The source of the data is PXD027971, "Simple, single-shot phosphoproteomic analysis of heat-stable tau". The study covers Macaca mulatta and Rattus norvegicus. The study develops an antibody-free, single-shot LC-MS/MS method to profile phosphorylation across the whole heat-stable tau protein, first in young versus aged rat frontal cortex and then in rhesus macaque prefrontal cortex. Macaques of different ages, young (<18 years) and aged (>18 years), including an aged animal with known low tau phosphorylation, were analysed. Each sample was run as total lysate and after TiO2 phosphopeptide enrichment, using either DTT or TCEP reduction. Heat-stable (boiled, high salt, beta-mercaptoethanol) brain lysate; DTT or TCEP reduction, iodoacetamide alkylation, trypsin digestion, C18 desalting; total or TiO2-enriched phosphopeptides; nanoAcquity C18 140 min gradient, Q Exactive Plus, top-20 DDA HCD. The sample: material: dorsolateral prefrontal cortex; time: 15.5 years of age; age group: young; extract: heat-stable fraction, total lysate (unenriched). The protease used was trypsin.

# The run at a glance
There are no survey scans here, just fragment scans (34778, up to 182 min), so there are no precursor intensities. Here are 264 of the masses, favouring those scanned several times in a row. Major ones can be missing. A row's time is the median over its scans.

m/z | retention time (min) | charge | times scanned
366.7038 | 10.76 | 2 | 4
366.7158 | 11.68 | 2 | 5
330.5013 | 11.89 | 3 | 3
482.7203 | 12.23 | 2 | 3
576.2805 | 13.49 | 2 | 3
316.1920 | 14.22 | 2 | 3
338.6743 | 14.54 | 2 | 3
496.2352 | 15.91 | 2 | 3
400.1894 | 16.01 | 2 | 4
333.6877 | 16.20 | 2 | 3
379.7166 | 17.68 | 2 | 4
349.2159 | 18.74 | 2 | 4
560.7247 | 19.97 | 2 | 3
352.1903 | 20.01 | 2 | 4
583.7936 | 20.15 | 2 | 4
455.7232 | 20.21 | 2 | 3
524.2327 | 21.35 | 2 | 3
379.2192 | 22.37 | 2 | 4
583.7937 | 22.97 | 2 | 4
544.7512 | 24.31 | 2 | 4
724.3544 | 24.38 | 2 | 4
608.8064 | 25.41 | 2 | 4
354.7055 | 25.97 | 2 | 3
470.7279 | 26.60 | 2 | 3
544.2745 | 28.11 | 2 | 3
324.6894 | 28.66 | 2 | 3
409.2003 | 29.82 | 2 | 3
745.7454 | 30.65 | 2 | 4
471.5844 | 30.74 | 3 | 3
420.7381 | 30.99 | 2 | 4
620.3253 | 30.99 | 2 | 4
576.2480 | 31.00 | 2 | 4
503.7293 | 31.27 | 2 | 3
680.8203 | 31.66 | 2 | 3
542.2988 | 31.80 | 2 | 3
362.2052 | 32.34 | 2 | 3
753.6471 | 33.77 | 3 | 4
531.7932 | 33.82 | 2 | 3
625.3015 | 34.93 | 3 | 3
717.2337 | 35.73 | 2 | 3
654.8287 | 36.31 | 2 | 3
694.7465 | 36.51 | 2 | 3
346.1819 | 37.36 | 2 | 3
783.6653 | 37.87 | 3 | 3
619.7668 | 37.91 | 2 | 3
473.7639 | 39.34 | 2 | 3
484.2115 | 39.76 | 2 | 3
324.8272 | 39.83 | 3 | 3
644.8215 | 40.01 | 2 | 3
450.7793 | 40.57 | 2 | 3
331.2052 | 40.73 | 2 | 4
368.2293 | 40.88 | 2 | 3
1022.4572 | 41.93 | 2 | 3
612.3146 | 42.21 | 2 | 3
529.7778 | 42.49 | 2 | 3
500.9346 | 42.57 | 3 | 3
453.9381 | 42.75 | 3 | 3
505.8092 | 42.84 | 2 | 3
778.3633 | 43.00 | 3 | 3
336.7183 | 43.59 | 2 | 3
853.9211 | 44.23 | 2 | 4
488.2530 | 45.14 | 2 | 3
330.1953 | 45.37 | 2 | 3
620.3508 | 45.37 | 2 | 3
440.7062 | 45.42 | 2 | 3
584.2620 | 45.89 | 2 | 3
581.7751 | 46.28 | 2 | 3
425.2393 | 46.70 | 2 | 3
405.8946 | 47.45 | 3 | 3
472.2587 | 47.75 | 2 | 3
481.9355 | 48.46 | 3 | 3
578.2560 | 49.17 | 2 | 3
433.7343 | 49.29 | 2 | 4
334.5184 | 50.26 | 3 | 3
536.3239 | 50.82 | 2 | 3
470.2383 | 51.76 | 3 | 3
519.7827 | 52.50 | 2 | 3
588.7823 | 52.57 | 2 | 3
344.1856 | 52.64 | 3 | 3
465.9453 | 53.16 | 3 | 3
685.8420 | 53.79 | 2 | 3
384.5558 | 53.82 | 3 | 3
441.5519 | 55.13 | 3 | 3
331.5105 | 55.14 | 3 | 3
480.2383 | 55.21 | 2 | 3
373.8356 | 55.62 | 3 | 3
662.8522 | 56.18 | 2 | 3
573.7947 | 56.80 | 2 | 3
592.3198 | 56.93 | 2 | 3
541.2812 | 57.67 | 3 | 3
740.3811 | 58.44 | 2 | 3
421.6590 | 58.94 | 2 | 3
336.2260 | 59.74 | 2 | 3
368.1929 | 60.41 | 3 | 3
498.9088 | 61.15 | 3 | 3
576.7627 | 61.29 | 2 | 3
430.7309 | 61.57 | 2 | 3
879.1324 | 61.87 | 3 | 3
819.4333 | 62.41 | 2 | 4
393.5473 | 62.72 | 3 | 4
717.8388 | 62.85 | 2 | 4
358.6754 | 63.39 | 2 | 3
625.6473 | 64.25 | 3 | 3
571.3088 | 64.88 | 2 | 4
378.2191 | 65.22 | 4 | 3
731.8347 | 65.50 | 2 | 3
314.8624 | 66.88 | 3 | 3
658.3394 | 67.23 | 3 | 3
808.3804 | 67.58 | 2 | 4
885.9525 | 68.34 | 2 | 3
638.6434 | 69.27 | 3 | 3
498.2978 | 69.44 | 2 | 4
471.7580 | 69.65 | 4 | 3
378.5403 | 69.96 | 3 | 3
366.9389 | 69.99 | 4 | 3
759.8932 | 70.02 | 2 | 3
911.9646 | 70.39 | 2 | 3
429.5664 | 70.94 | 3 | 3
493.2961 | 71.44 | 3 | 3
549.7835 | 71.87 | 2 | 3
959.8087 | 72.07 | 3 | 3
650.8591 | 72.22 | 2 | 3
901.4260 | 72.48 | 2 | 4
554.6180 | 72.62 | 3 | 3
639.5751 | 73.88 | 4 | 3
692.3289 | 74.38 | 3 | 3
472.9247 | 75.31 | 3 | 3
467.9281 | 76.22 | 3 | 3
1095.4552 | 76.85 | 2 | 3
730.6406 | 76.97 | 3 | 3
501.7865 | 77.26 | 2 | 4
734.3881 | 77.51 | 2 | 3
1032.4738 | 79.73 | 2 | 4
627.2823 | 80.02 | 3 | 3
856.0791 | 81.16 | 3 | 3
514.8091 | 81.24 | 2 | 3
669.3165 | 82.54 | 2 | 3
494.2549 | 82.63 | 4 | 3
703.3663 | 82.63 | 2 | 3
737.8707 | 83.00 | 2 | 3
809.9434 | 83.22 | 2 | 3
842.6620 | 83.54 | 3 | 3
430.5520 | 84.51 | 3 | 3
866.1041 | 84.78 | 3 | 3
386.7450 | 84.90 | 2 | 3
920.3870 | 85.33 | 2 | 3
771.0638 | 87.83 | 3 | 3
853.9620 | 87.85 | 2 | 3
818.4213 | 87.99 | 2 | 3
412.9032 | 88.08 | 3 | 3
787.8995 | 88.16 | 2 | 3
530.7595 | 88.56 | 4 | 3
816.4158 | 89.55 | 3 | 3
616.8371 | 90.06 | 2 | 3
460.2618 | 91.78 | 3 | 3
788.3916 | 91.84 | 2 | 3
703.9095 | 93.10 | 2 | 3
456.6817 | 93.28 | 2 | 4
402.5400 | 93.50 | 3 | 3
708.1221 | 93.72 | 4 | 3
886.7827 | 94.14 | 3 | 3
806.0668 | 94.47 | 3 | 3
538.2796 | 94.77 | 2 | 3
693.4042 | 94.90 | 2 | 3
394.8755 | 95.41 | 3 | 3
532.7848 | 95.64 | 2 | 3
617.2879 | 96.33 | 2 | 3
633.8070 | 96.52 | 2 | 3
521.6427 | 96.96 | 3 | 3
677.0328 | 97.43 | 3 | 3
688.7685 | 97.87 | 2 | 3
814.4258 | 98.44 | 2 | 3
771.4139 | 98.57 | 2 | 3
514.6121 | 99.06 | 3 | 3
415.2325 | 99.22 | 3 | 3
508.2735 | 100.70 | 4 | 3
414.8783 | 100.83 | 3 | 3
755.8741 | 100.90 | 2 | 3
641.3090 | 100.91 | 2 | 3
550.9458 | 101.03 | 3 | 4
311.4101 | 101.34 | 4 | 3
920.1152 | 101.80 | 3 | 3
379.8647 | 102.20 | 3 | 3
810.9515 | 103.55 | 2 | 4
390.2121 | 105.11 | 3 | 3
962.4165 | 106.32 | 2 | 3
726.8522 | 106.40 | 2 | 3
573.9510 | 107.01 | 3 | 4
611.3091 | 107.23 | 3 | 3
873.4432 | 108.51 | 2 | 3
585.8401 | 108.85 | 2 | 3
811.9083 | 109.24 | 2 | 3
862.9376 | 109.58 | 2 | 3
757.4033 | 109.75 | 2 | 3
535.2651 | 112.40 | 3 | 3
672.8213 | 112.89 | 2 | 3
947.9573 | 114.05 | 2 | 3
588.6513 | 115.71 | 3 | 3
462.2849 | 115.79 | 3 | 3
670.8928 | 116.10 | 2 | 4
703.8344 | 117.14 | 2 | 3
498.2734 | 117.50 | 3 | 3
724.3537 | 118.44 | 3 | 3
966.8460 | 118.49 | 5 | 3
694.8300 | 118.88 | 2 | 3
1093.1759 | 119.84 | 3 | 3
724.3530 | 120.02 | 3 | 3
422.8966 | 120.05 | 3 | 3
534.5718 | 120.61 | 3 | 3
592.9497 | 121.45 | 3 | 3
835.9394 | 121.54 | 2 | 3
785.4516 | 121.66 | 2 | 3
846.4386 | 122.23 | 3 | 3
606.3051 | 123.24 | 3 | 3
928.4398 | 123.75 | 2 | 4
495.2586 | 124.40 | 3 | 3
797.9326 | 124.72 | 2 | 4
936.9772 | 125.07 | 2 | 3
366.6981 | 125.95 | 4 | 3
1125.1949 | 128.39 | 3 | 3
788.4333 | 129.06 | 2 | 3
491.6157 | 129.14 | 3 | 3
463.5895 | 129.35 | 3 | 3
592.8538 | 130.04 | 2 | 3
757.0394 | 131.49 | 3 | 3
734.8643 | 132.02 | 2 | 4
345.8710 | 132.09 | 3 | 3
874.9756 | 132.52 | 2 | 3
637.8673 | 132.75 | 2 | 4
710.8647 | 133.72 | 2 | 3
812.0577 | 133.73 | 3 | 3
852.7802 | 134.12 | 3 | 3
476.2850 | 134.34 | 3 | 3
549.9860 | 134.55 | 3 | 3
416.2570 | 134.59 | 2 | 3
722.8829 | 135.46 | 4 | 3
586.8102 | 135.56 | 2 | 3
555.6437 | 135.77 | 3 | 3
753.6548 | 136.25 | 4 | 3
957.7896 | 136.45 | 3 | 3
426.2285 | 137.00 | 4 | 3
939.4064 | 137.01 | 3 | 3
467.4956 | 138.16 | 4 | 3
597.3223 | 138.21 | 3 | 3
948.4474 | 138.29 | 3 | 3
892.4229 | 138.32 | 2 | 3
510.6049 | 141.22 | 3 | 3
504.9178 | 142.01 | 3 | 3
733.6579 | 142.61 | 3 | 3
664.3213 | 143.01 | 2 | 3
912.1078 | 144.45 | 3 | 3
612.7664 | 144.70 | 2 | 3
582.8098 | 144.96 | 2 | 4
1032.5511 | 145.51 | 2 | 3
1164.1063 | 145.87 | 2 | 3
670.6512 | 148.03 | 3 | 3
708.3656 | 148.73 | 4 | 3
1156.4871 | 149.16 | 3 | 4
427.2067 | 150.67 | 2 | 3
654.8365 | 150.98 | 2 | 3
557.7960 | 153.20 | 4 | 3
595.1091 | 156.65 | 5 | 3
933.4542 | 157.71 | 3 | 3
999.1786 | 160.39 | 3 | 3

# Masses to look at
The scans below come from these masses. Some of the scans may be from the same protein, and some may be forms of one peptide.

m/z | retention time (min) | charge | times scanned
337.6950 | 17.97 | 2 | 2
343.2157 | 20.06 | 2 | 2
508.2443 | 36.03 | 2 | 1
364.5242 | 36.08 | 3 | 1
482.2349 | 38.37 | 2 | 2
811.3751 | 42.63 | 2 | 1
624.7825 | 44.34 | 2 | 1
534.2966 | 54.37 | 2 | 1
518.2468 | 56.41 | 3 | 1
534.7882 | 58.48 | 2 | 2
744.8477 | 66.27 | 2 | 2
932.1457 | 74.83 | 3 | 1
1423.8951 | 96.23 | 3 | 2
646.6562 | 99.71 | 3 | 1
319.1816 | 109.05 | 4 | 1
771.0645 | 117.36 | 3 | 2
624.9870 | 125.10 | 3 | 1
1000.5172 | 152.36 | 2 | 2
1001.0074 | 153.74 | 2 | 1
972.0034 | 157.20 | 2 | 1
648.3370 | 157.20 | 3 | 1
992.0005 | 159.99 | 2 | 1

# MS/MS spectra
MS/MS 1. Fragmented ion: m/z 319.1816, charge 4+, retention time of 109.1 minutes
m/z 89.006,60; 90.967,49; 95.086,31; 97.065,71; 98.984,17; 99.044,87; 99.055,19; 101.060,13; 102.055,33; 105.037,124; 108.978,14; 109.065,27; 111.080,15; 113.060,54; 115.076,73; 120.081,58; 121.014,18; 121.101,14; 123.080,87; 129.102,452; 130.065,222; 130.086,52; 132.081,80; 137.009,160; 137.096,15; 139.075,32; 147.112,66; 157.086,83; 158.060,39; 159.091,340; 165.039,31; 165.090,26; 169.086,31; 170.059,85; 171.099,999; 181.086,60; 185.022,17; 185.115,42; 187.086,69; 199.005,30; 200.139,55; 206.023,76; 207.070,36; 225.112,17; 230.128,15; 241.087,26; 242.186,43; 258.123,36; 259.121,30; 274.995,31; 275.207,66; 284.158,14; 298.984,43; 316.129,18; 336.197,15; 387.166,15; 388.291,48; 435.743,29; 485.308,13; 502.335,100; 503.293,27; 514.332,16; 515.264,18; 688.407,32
Likeliest peptide: AKWEAWNLKK, 99%
From: Acyl-CoA-binding domain-containing protein 7 (ACBD7, A0A1D5QHH2)
Peak annotations: 147.112 = y1; 275.207 = y2; 388.291 = y3; 502.335 = y4; 688.407 = y5; 200.139 = b2; 515.264 = b4; 129.102 = y1-H2O; 130.086 = y1-NH3; 485.308 = y4-NH3; 336.197 = y5-NH3 2+; 435.743 = y7-H2O 2+; 102.055 = imm(E); 159.091 = imm(W)

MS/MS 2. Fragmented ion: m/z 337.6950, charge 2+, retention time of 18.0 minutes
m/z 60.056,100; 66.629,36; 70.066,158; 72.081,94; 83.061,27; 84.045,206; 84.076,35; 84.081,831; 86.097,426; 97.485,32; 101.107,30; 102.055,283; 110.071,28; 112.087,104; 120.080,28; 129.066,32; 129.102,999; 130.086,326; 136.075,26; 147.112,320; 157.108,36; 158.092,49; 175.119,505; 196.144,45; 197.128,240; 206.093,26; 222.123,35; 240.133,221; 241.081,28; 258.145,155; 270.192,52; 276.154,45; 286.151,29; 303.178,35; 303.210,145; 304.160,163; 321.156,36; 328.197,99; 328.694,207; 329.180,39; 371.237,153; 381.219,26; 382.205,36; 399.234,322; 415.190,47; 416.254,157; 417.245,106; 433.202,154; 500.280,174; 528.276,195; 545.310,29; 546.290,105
Likeliest peptide: unidentified

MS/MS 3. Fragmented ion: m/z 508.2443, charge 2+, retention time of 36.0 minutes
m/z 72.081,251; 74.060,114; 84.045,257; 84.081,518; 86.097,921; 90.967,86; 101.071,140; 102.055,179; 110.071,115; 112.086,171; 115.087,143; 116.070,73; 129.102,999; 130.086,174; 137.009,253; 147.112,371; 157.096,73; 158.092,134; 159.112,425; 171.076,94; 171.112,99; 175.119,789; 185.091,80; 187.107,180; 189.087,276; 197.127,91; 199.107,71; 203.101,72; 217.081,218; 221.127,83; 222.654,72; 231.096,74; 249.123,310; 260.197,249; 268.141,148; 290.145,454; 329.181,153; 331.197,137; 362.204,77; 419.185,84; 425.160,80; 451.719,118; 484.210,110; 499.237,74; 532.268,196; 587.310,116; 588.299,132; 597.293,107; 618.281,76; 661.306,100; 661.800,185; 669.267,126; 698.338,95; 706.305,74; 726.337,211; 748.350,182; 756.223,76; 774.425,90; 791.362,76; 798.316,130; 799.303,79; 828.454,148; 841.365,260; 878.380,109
Likeliest peptide: [Gln->pyro-Glu]-QRSELEDR, 99%
From: Neurofilament heavy polypeptide (Nefh, P16884, Rattus norvegicus)
Peak annotations: 175.119 = y1; 290.145 = y2; 419.185 = y3; 532.268 = y4; 661.306 = y5; 748.350 = y6; 268.141 = b2; 484.210 = b4; 597.293 = b5; 726.337 = b6; 841.365 = b7; 158.092 = y1-NH3; 84.045 = a1; 698.338 = a6; 499.237 = prec-H2O 2+; 86.097 = imm(L/I); 101.071 = imm(Q); 102.055 = imm(E); 112.086 = imm(R-NH3)

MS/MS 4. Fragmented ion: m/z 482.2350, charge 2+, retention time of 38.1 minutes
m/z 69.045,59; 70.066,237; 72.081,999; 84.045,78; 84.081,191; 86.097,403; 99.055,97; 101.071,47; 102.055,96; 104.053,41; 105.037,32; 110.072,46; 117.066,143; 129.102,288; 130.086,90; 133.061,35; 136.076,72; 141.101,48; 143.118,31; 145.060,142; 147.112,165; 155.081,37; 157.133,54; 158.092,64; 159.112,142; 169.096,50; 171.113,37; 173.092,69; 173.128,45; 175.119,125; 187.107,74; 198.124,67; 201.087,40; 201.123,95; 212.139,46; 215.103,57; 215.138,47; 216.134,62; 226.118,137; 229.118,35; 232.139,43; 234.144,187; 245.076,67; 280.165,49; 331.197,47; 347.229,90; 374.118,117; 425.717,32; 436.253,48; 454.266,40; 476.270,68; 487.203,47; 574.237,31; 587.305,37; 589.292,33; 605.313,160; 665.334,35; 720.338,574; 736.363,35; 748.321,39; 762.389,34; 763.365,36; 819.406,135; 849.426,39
Likeliest peptide: GSVDEELSK, 99%
From: Protein phosphatase 1 regulatory inhibitor subunit 2 (PPP1R2, F6T1H7)
Peak annotations: 147.112 = y1; 234.144 = y2; 347.229 = y3; 476.270 = y4; 605.313 = y5; 720.338 = y6; 819.406 = y7; 145.060 = b2; 129.102 = y1-H2O; 130.086 = y1-NH3; 587.305 = y5-H2O; 226.118 = b3-H2O; 117.066 = a2; 216.134 = a3; 159.112 = SV-CO internal; 169.096 = SV-H2O internal; 173.128 = LS-CO internal; 187.107 = SV internal; 201.123 = LS internal; 215.103 = VD internal; 245.076 = DE internal; 374.118 = DEE internal; 487.203 = DEEL internal; 72.081 = imm(V); 84.045 = imm(E-H2O); 84.081 = imm(K-NH3); 86.097 = imm(L/I); 102.055 = imm(E)

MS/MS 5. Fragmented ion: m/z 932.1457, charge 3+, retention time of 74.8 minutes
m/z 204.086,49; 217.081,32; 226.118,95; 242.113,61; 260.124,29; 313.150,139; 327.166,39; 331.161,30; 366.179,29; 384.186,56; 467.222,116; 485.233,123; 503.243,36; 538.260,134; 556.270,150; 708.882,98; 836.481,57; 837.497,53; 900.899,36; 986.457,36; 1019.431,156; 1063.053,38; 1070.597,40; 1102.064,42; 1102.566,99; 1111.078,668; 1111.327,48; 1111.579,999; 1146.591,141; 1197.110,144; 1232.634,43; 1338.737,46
Likeliest peptide: SATAATAPPAAPAGEGGPPAPPPNLTSNRR, 60%
From: Vesicle-associated membrane protein 2 (VAMP2, Q9N0Y0), if the peptide is right
Peak annotations: 708.882 = y13 2+; 1111.078 = y23 2+; 1146.591 = y24 2+; 1197.110 = y25 2+; 1232.634 = y26 2+; 260.124 = b3; 331.161 = b4; 503.243 = b6; 1102.064 = y23-H2O 2+; 1102.566 = y23-NH3 2+; 242.113 = b3-H2O; 313.150 = b4-H2O; 384.186 = b5-H2O; 485.233 = b6-H2O; 556.270 = b7-H2O; 226.118 = PAG internal; 1111.579 = y23 2+ M+1

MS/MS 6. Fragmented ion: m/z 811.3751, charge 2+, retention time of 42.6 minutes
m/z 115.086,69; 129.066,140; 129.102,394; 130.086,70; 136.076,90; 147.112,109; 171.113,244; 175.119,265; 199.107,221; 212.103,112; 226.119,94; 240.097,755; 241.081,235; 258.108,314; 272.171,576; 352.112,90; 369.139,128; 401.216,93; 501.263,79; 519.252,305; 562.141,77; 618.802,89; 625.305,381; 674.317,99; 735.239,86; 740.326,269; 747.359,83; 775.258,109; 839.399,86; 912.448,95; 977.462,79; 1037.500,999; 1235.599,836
Likeliest peptide: EQEPTPTVDSHEPR, 99%
From: Jupiter microtubule associated homolog 2 (EGK_12348, G7NQS7)
Peak annotations: 175.119 = y1; 272.171 = y2; 401.216 = y3; 625.305 = y5; 740.326 = y6; 839.399 = y7; 1037.500 = y9; 519.252 = y9 2+; 1235.599 = y11; 258.108 = b2; 674.317 = y12-NH3 2+; 240.097 = b2-H2O; 241.081 = b2-NH3; 369.139 = b3-H2O; 171.113 = PT-CO internal; 199.107 = PT internal

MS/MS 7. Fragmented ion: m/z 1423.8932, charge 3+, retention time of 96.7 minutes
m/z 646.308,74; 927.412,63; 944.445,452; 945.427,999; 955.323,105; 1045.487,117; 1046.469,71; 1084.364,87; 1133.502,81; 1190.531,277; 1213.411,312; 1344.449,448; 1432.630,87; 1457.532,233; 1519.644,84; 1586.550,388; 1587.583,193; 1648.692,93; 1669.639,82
Likeliest peptide: DLHDDDEDEEMLETADGESMNTEESNQGSTPSDQQQN[Deamidated]K, 25% / DLHDDDEDEEMLETADGESMNTEESNQGSTPSDQQQ[Deamidated]NK, 20% / DLHDDDEDEEMLETADGESMNTEESNQGSTPSDQ[Deamidated]QQNK, 20% / DLHDDDEDEEMLETADGESMNTEESNQGSTPSDQQ[Deamidated]QNK, 20%
From: Protein phosphatase 1 regulatory inhibitor subunit 2 (PPP1R2, F6T1H7)
Peak annotations (best match): 646.308 = y5; 945.427 = y8; 1046.469 = y9; 1133.502 = y10; 1190.531 = y11; 1432.630 = y13; 1519.644 = y14; 1648.692 = y15; 955.323 = b8; 1084.364 = b9; 1213.411 = b10; 1344.449 = b11; 1457.532 = b12; 1586.550 = b13; 927.412 = y8-H2O; 1669.639 = b14-H2O

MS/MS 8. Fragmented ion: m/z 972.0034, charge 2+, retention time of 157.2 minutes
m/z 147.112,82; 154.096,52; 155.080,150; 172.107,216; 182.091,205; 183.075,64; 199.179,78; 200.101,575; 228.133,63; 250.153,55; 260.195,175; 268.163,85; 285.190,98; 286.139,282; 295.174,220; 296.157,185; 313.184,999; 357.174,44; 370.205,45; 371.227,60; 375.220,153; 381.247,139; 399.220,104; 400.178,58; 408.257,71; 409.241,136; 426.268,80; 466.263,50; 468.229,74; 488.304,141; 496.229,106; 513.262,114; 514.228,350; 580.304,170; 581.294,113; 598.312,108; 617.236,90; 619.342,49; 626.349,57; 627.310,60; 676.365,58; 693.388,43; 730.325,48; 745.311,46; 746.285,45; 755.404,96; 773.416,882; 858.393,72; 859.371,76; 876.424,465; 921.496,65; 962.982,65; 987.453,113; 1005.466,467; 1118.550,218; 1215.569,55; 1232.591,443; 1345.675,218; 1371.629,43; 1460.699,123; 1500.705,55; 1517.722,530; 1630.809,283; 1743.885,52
Likeliest peptide: QAIIGDINIECPGMLDLK, 99%
From: Acyl-CoA-binding domain-containing protein 7 (ACBD7, A0A1D5QHH2)
Peak annotations: 147.112 = y1; 260.195 = y2; 375.220 = y3; 488.304 = y4; 619.342 = y5; 676.365 = y6; 773.416 = y7; 876.424 = y8; 1005.466 = y9; 1118.550 = y10; 1232.591 = y11; 1345.675 = y12; 1460.699 = y13; 1517.722 = y14; 1630.809 = y15; 1743.885 = y16; 200.101 = b2; 313.184 = b3; 426.268 = b4; 598.312 = b6; 755.404 = y7-H2O; 987.453 = y9-H2O; 1215.569 = y11-NH3; 1500.705 = y14-NH3; 182.091 = b2-H2O; 183.075 = b2-NH3; 295.174 = b3-H2O; 296.157 = b3-NH3; 408.257 = b4-H2O; 409.241 = b4-NH3; 466.263 = b5-NH3; 580.304 = b6-H2O; 581.294 = b6-NH3; 693.388 = b7-H2O; 921.496 = b9-NH3; 172.107 = a2; 285.190 = a3; 962.982 = prec-H2O 2+; 155.080 = PG internal; 228.133 = IN internal; 286.139 = IGD internal; 357.174 = NIE internal; 399.220 = IIGD internal; 400.178 = GDIN internal; 514.228 = PGMLD internal; 627.310 = PGMLDL internal

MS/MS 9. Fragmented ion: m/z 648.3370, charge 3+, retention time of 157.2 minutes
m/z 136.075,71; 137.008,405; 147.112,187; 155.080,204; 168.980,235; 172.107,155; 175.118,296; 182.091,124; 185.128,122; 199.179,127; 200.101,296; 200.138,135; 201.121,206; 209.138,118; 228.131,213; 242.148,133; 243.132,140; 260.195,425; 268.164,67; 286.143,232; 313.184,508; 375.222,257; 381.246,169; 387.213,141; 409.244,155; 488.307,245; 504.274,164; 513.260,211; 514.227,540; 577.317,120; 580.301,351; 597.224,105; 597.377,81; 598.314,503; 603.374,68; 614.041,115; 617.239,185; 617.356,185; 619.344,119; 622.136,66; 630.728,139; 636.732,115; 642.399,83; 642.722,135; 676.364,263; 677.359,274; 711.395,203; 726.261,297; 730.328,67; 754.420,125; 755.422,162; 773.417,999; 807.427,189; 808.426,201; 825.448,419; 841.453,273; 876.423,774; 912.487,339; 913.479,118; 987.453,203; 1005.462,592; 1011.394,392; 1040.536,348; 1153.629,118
Same neutral mass as scan 8, in a different charge state and at about the same time. Recurring here: scan 8's y2, y3, y4, y5, y6, y7, y8 and y9.
Likeliest peptide: QAIIGDINIECPGMLDLK, 99%
From: Acyl-CoA-binding domain-containing protein 7 (ACBD7, A0A1D5QHH2)
Peak annotations: 147.112 = y1; 260.195 = y2; 375.222 = y3; 488.307 = y4; 619.344 = y5; 676.364 = y6; 773.417 = y7; 387.213 = y7 2+; 876.423 = y8; 1005.462 = y9; 200.101 = b2; 313.184 = b3; 598.314 = b6; 711.395 = b7; 825.448 = b8; 987.453 = y9-H2O; 182.091 = b2-H2O; 409.244 = b4-NH3; 580.301 = b6-H2O; 807.427 = b8-H2O; 172.107 = a2; 155.080 = PG internal; 185.128 = AI internal; 200.138 = IN-CO internal; 228.131 = IN internal; 243.132 = IE internal; 514.227 = PGMLD internal

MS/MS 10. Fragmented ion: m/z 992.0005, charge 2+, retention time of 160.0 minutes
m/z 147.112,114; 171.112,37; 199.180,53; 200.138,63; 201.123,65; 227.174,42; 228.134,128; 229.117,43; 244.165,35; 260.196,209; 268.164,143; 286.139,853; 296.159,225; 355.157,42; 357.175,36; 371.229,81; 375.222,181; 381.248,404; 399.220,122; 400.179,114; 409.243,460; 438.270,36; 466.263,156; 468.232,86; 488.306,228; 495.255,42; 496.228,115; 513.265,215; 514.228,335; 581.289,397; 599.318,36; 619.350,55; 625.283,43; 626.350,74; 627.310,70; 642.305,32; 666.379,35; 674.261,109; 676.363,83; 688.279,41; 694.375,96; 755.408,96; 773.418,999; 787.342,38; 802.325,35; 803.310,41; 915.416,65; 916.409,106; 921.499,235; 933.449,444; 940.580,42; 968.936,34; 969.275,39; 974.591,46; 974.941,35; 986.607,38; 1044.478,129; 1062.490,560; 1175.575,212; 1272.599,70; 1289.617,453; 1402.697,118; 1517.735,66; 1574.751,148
Against scan 8, the neutral mass is about 39.99 Da heavier. Recurring here: that scan's y1, y2, y3, y4, y5, y6 and y7. Moved by the same mass: that scan's b4 to 466.263 (b5 here).
Likeliest peptide: [Gln->pyro-Glu]-QAIIGDINIEC[Carbamidomethyl]PGMLDLK, 99%
From: Acyl-CoA-binding domain-containing protein 7 (ACBD7, A0A1D5QHH2)
Peak annotations: 147.112 = y1; 260.196 = y2; 375.222 = y3; 488.306 = y4; 619.350 = y5; 676.363 = y6; 773.418 = y7; 933.449 = y8; 1062.490 = y9; 1175.575 = y10; 1289.617 = y11; 1402.697 = y12; 1517.735 = y13; 1574.751 = y14; 296.159 = b3; 409.243 = b4; 466.263 = b5; 581.289 = b6; 694.375 = b7; 921.499 = b9; 755.408 = y7-H2O; 1044.478 = y9-H2O; 1272.599 = y11-NH3; 268.164 = a3; 381.248 = a4; 438.270 = a5; 666.379 = a7; 171.112 = IG internal; 199.180 = II-CO internal; 200.138 = IN-CO internal; 201.123 = DI-CO internal; 227.174 = II internal; 228.134 = IN internal; 229.117 = DI internal; 286.139 = IGD internal; 357.175 = NIE internal; 399.220 = IIGD internal; 400.179 = GDIN internal; 514.228 = PGMLD internal; 627.310 = PGMLDL internal

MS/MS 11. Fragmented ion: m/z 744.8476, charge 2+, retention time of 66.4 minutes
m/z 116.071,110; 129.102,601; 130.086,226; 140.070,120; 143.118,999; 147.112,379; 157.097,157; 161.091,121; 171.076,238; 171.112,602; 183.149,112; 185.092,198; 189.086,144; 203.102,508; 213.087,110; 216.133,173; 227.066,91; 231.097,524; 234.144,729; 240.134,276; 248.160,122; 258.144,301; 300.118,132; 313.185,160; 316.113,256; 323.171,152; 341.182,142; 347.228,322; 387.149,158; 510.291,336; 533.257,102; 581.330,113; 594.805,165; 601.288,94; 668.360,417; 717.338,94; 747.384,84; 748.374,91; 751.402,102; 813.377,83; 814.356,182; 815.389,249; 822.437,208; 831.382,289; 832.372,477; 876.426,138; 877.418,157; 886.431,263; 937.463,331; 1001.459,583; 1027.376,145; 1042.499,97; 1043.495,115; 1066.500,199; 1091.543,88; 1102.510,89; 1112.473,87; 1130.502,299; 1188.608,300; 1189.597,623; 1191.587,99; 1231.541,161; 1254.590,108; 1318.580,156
Likeliest peptide: GLSTEDAM[Oxidation]SAYISK, 99%
From: Acyl-CoA-binding domain-containing protein 7 (ACBD7, A0A1D5QHH2)
Peak annotations: 147.112 = y1; 234.144 = y2; 347.228 = y3; 510.291 = y4; 581.330 = y5; 668.360 = y6; 815.389 = y7; 886.431 = y8; 1001.459 = y9; 1130.502 = y10; 1231.541 = y11; 1318.580 = y12; 171.112 = b2; 258.144 = b3; 129.102 = y1-H2O; 130.086 = y1-NH3; 216.133 = y2-H2O; 751.402 = y7-CH4SO; 822.437 = y8-CH4SO; 937.463 = y9-CH4SO; 1066.500 = y10-CH4SO; 1254.590 = y12-CH4SO; 240.134 = b3-H2O; 341.182 = b4-H2O; 143.118 = a2; 161.091 = ST-CO internal; 171.076 = ST-H2O internal; 189.086 = ST internal; 203.102 = TE-CO internal; 213.087 = TE-H2O internal; 231.097 = TE internal; 316.113 = EDA internal

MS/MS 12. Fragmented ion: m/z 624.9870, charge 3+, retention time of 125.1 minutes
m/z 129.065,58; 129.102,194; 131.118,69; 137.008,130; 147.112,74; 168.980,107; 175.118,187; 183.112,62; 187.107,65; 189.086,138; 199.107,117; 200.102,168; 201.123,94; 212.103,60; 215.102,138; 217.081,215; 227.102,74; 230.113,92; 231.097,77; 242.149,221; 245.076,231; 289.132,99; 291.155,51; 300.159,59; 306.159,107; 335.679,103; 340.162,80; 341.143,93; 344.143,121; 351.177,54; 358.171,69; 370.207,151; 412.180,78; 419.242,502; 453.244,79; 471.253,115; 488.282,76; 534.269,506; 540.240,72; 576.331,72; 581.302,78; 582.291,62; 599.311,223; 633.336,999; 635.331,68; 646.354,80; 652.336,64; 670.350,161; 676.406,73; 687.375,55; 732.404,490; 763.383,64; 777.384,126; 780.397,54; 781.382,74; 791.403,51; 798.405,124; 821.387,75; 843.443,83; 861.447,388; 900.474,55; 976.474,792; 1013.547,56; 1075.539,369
Likeliest peptide: LQQTQAQVDEVVDIMR, 99%
From: Vesicle-associated membrane protein 2 (VAMP2, Q9N0Y0)
Peak annotations: 175.118 = y1; 306.159 = y2; 419.242 = y3; 534.269 = y4; 633.336 = y5; 732.404 = y6; 861.447 = y7; 976.474 = y8; 1075.539 = y9; 242.149 = b2; 370.207 = b3; 471.253 = b4; 599.311 = b5; 670.350 = b6; 798.405 = b7; 289.132 = y2-NH3; 843.443 = y7-H2O; 453.244 = b4-H2O; 581.302 = b5-H2O; 582.291 = b5-NH3; 652.336 = b6-H2O; 780.397 = b7-H2O; 781.382 = b7-NH3; 187.107 = VD-CO internal; 200.102 = QA internal; 212.103 = QT-H2O internal; 215.102 = VD internal; 217.081 = DE-CO internal; 230.113 = QT internal; 245.076 = DE internal; 340.162 = QQT-H2O internal; 344.143 = VDE internal; 358.171 = QQT internal

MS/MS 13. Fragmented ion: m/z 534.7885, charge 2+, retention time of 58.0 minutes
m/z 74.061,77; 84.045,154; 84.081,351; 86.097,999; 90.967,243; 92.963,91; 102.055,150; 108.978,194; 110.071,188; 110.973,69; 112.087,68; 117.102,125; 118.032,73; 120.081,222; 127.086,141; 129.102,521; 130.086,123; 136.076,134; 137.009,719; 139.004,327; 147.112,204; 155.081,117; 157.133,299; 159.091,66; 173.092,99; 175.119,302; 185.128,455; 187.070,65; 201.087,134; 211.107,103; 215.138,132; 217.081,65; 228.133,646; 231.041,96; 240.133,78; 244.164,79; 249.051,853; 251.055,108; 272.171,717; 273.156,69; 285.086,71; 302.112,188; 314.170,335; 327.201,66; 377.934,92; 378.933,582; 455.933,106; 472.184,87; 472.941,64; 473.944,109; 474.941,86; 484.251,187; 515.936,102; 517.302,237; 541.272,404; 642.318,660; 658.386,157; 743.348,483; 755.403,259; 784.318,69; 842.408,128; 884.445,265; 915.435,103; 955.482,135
Likeliest peptide: IAQ[Deamidated]ITGPPDR, 99%
From: Far upstream element-binding protein 1 (FUBP1, F7HB82)
Peak annotations: 175.119 = y1; 484.251 = y4; 541.272 = y5; 642.318 = y6; 755.403 = y7; 884.445 = y8; 955.482 = y9; 185.128 = b2; 314.170 = b3; 157.133 = a2; 74.061 = imm(T); 86.097 = imm(L/I); 112.087 = imm(R-NH3)

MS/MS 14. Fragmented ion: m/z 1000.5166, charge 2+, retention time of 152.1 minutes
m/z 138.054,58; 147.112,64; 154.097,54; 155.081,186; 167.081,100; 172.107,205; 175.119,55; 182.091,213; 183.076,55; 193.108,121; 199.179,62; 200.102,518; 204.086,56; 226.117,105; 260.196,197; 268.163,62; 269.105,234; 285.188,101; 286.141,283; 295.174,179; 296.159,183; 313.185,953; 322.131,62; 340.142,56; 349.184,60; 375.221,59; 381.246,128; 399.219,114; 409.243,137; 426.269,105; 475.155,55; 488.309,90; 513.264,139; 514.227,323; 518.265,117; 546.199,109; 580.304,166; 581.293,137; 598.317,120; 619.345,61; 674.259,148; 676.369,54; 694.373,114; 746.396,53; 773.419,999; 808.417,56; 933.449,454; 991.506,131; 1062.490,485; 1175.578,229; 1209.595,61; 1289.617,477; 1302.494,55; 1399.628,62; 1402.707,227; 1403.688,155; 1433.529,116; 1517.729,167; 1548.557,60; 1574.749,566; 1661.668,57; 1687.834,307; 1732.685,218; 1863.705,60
Relative to scan 8, this peptide measures about 57.03 Da heavier. The peaks in common include that scan's b6, y1, y2, y3, y4, y5, y6 and y7. Shifted by that mass: that scan's y8 to 933.449, y9 to 1062.490, y10 to 1175.578, y11 to 1289.617, y12 to 1402.707.
Likeliest peptide: QAIIGDINIEC[Carbamidomethyl]PGMLDLK, 99%
From: Acyl-CoA-binding domain-containing protein 7 (ACBD7, A0A1D5QHH2)
Peak annotations: 147.112 = y1; 260.196 = y2; 375.221 = y3; 488.309 = y4; 619.345 = y5; 676.369 = y6; 773.419 = y7; 933.449 = y8; 1062.490 = y9; 1175.578 = y10; 1289.617 = y11; 1402.707 = y12; 1517.729 = y13; 1574.749 = y14; 1687.834 = y15; 200.102 = b2; 313.185 = b3; 426.269 = b4; 598.317 = b6; 182.091 = b2-H2O; 183.076 = b2-NH3; 295.174 = b3-H2O; 296.159 = b3-NH3; 409.243 = b4-NH3; 580.304 = b6-H2O; 581.293 = b6-NH3; 694.373 = b7-NH3; 808.417 = b8-NH3; 1209.595 = b11-H2O; 172.107 = a2; 285.188 = a3; 991.506 = prec-H2O 2+; 155.081 = PG internal; 286.141 = IGD internal; 514.227 = PGMLD internal

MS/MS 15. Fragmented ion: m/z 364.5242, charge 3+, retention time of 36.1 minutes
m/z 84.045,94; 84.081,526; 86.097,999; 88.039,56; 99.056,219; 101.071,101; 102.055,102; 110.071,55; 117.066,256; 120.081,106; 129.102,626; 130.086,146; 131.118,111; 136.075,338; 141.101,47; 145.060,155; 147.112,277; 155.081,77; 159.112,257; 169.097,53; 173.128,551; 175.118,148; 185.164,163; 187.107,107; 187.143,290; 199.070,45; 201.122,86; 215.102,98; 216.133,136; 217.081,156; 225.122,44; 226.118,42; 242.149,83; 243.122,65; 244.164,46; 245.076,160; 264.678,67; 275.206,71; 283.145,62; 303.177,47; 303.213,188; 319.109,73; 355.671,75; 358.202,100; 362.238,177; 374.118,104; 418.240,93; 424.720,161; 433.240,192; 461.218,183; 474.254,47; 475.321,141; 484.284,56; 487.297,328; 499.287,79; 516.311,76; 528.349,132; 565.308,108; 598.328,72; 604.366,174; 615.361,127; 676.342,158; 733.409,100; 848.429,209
Compared with scan 4, the neutral mass is about 128.10 Da heavier. Shared peaks include that scan's b2 and y1. Moved by the same mass: scan 4's y2 to 362.238 (y3 here), y3 to 475.321 (y4 here), y4 to 604.366 (y5 here), y5 to 733.409 (y6 here), y6 to 848.429 (y7 here).
Likeliest peptide: GSVDEELSKK, 99%
From: Protein phosphatase 1 regulatory inhibitor subunit 2 (PPP1R2, F6T1H7)
Peak annotations: 147.112 = y1; 275.206 = y2; 362.238 = y3; 475.321 = y4; 604.366 = y5; 733.409 = y6; 848.429 = y7; 424.720 = y7 2+; 474.254 = y8 2+; 145.060 = b2; 129.102 = y1-H2O; 130.086 = y1-NH3; 358.202 = y6-H2O 2+; 226.118 = b3-H2O; 117.066 = a2; 216.133 = a3; 374.118 = DEE internal; 84.045 = imm(E-H2O); 84.081 = imm(K-NH3); 86.097 = imm(L/I); 88.039 = imm(D); 102.055 = imm(E)

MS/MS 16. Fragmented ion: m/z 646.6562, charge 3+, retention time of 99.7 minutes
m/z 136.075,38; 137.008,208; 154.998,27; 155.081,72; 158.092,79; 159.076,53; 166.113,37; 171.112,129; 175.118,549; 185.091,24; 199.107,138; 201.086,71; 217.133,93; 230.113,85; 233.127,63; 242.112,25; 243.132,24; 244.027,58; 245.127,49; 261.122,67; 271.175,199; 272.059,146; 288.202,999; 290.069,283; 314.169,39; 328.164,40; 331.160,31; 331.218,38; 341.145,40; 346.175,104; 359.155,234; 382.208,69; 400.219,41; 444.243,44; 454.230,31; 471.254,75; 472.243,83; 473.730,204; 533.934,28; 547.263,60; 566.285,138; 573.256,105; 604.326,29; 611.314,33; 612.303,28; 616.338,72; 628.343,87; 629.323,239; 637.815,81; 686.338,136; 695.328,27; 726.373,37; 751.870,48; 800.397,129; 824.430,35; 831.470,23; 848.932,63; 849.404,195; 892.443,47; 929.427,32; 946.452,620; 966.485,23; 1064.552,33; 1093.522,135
Likeliest peptide: no reliable match
A peptide near this m/z would explain some peaks: TPFPYITC[Carbamidomethyl]HR, charge 2, m/z 646.32; its peaks: 175.118 = y1; 199.107 = b2; 346.175 = b3; 573.256 = y4; 686.338 = y5; 849.404 = y6; 946.452 = y7; 1093.522 = y8

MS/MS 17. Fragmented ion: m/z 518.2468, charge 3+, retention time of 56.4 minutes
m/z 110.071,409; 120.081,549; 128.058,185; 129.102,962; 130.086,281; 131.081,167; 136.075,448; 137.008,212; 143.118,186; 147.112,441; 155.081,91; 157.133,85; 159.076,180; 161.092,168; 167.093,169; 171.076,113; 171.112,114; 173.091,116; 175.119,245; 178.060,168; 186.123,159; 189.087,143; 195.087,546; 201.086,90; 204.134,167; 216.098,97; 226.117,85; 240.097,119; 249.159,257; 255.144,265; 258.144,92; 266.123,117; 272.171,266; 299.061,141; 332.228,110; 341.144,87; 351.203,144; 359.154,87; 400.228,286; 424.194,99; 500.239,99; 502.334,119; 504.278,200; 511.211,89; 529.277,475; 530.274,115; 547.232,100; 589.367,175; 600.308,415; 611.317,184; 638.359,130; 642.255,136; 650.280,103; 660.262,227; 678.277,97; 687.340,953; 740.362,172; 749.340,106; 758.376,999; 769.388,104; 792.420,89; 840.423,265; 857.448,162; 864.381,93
Likeliest peptide: TSTTSSMVASAEQPR, 99%
From: Protein phosphatase 1 regulatory inhibitor subunit 2 (PPP1R2, F6T1H7)
Peak annotations: 175.119 = y1; 272.171 = y2; 400.228 = y3; 529.277 = y4; 600.308 = y5; 687.340 = y6; 758.376 = y7; 857.448 = y8; 189.087 = b2; 255.144 = y2-NH3; 740.362 = y7-H2O; 840.423 = y8-NH3; 171.076 = b2-H2O; 547.232 = b6-H2O; 678.277 = b7-H2O; 161.092 = a2; 258.144 = VAS internal; 359.154 = ASAE internal

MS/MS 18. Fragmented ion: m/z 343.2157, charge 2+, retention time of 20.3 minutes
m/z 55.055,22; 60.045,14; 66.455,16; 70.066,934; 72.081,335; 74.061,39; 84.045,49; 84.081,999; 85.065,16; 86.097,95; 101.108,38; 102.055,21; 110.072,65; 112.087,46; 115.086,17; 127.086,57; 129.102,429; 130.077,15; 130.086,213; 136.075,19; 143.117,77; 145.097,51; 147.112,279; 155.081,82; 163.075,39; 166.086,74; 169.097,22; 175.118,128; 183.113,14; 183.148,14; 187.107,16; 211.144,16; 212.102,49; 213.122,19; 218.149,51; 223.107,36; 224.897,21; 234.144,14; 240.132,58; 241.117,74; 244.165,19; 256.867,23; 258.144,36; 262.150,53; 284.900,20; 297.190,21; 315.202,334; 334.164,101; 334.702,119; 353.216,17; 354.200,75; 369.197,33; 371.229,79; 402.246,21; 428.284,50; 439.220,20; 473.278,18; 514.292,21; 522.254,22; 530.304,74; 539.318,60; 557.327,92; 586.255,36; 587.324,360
Likeliest peptide: GSLLPAK, 30%
From: Dystonin (DST, A0A5F7ZHY2), if the peptide is right
Peak annotations: 147.112 = y1; 218.149 = y2; 315.202 = y3; 428.284 = y4; 258.144 = b3; 371.229 = b4; 539.318 = b6; 129.102 = y1-H2O; 130.086 = y1-NH3; 297.190 = y3-H2O; 240.132 = b3-H2O; 353.216 = b4-H2O; 334.702 = prec-NH3 2+; 60.045 = imm(S); 70.066 = imm(P); 84.081 = imm(K-NH3); 86.097 = imm(L/I); 101.108 = imm(K)

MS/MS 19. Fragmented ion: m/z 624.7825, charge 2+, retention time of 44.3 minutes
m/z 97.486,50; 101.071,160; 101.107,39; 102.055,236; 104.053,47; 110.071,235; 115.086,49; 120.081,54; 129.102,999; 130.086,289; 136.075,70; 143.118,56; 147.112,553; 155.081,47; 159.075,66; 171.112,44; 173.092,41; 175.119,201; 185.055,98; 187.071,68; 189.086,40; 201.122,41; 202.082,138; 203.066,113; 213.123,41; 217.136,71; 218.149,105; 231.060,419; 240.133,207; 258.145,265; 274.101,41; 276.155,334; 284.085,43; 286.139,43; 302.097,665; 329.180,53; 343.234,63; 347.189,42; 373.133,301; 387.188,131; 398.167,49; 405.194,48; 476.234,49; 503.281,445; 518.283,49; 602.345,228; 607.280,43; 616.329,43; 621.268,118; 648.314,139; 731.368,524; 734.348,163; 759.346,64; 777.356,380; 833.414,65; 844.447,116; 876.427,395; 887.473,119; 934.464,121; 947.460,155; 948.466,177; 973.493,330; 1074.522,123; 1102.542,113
Likeliest peptide: DDAAVETAEEAK, 99%
From: Biogenesis of lysosomal organelles complex 1 subunit 2 (BLOC1S2, A0A5F7ZZK6)
Peak annotations: 147.112 = y1; 218.149 = y2; 347.189 = y3; 476.234 = y4; 648.314 = y6; 777.356 = y7; 876.427 = y8; 947.460 = y9; 231.060 = b2; 302.097 = b3; 373.133 = b4; 129.102 = y1-H2O; 130.086 = y1-NH3; 201.122 = y2-NH3; 329.180 = y3-H2O; 759.346 = y7-H2O; 284.085 = b3-H2O; 203.066 = a2; 274.101 = a3; 101.107 = imm(K); 102.055 = imm(E); 948.466 = y9 M+1

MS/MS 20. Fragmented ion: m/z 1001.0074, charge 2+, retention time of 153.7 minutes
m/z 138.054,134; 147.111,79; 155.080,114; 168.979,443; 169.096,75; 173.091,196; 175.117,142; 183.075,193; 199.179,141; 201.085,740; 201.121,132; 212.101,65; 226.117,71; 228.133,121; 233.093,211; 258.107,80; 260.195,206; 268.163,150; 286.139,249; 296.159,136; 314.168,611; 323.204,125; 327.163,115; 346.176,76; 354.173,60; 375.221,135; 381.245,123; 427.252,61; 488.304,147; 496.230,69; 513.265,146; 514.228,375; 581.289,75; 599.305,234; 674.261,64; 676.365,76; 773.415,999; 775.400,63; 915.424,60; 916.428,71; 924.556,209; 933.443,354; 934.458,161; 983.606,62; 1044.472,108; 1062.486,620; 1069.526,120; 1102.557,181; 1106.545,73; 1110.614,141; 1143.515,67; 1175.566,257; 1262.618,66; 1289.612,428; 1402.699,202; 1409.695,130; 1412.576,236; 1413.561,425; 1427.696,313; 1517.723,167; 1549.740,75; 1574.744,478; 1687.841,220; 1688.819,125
Compared with scan 14, this peptide measures about 0.98 Da heavier. Recurring here: scan 14's y7, y8, y9, y10, y11, y12, y13 and y14. Shifted by that mass: that scan's b2 to 201.085, b3 to 314.168, b4 to 427.252, b6 to 599.305.
Likeliest peptide: Q[Deamidated]AIIGDINIEC[Carbamidomethyl]PGMLDLK, 99%
From: Acyl-CoA-binding domain-containing protein 7 (ACBD7, A0A1D5QHH2)
Peak annotations: 147.111 = y1; 260.195 = y2; 375.221 = y3; 488.304 = y4; 676.365 = y6; 773.415 = y7; 933.443 = y8; 1062.486 = y9; 1175.566 = y10; 1289.612 = y11; 1402.699 = y12; 1517.723 = y13; 1574.744 = y14; 201.085 = b2; 314.168 = b3; 427.252 = b4; 599.305 = b6; 916.428 = y8-NH3; 1044.472 = y9-H2O; 183.075 = b2-H2O; 296.159 = b3-H2O; 581.289 = b6-H2O; 173.091 = a2; 155.080 = PG internal; 228.133 = IN internal; 286.139 = IGD internal; 514.228 = PGMLD internal

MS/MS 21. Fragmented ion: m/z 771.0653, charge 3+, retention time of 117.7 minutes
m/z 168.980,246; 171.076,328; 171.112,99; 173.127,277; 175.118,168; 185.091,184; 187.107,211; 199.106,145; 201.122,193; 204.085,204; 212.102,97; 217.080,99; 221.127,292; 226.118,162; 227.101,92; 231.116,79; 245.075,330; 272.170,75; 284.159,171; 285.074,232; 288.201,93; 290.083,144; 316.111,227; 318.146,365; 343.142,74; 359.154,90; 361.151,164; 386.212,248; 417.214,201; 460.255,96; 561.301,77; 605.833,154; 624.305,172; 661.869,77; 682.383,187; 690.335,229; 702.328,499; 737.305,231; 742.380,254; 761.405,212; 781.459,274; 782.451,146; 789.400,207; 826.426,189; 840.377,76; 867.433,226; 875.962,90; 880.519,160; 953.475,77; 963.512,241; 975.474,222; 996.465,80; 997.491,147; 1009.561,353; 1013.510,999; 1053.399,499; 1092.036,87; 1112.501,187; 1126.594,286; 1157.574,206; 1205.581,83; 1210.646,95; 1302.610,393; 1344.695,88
Likeliest peptide: DRLPSIVVEPTEGEVESGELR, 99%
From: Protein LBH (EGK_05195, G7N9R7)
Peak annotations: 175.118 = y1; 288.201 = y2; 561.301 = y5; 690.335 = y6; 789.400 = y7; 975.474 = y9; 1205.581 = y11; 1302.610 = y12; 682.383 = b6; 781.459 = b7; 880.519 = b8; 1009.561 = b9; 875.962 = b16 2+; 867.433 = b16-NH3 2+; 316.111 = EGE internal

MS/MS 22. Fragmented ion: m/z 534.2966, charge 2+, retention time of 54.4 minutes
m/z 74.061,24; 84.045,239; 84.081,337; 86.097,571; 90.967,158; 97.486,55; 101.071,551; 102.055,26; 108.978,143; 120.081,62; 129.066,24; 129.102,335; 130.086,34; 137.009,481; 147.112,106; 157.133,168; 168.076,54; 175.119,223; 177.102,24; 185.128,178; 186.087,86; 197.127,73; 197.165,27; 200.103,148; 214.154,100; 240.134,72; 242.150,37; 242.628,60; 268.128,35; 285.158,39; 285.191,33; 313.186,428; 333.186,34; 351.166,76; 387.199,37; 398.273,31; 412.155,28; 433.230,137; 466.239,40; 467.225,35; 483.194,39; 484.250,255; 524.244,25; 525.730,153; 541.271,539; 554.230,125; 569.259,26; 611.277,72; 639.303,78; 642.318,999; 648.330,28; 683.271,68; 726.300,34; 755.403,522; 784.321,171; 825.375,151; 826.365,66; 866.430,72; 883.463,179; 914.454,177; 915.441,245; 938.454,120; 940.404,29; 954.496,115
Against scan 13, the neutral mass is about 0.98 Da lighter. The peaks in common include that scan's b2, y1, y4, y5, y6 and y7. Shifted by that mass: that scan's b3 to 313.186, y8 to 883.463, y9 to 954.496.
Likeliest peptide: IAQITGPPDR, 99%
From: Far upstream element-binding protein 1 (FUBP1, F7HB82)
Peak annotations: 175.119 = y1; 387.199 = y3; 484.250 = y4; 541.271 = y5; 642.318 = y6; 755.403 = y7; 883.463 = y8; 954.496 = y9; 185.128 = b2; 313.186 = b3; 466.239 = y4-H2O; 467.225 = y4-NH3; 524.244 = y5-NH3; 866.430 = y8-NH3; 433.230 = y8-H2O 2+; 157.133 = a2; 285.191 = a3; 200.103 = AQ internal; 214.154 = QI-CO internal; 242.150 = QI internal; 74.061 = imm(T); 84.045 = imm(Q-NH3); 86.097 = imm(L/I); 101.071 = imm(Q)

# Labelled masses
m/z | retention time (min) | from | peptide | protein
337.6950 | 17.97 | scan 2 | unknown | -
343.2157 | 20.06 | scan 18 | GSLLPAK (only a guess) | DST, if the peptide is right
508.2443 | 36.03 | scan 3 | [Gln->pyro-Glu]-QRSELEDR | Nefh
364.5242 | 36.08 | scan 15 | GSVDEELSKK | PPP1R2
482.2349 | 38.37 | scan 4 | GSVDEELSK | PPP1R2
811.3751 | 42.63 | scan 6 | EQEPTPTVDSHEPR | Jupiter microtubule associated homolog 2 (G7NQS7)
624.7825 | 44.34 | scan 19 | DDAAVETAEEAK | BLOC1S2
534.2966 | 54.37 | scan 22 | IAQITGPPDR | FUBP1
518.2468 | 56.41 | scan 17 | TSTTSSMVASAEQPR | PPP1R2
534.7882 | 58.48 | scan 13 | IAQ[Deamidated]ITGPPDR | FUBP1
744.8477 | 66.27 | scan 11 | GLSTEDAM[Oxidation]SAYISK | ACBD7
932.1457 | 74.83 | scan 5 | SATAATAPPAAPAGEGGPPAPPPNLTSNRR (uncertain) | VAMP2, if the peptide is right
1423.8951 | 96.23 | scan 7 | DLHDDDEDEEMLETADGESMNTEESNQGSTPSDQQQN[Deamidated]K (site uncertain) | PPP1R2
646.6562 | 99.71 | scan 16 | unknown | -
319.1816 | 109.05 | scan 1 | AKWEAWNLKK | ACBD7
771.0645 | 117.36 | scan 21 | DRLPSIVVEPTEGEVESGELR | Protein LBH (G7N9R7)
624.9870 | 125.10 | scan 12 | LQQTQAQVDEVVDIMR | VAMP2
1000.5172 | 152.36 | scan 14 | QAIIGDINIEC[Carbamidomethyl]PGMLDLK | ACBD7
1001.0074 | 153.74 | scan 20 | Q[Deamidated]AIIGDINIEC[Carbamidomethyl]PGMLDLK | ACBD7
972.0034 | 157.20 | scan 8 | QAIIGDINIECPGMLDLK | ACBD7
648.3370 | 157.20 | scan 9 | QAIIGDINIECPGMLDLK | ACBD7
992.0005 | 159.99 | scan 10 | [Gln->pyro-Glu]-QAIIGDINIEC[Carbamidomethyl]PGMLDLK | ACBD7

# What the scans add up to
- Scans 1, 8, 9, 10, 11, 14 and 20: 3 peptides of Acyl-CoA-binding domain-containing protein 7 (ACBD7, A0A1D5QHH2). These scans cover residues 35-52 and 55-78 of its 88 residues.
- Scans 4, 7, 15 and 17: 4 peptides of Protein phosphatase 1 regulatory inhibitor subunit 2 (PPP1R2, F6T1H7). These scans cover residues 19-43 and 164-201 of its 205 residues.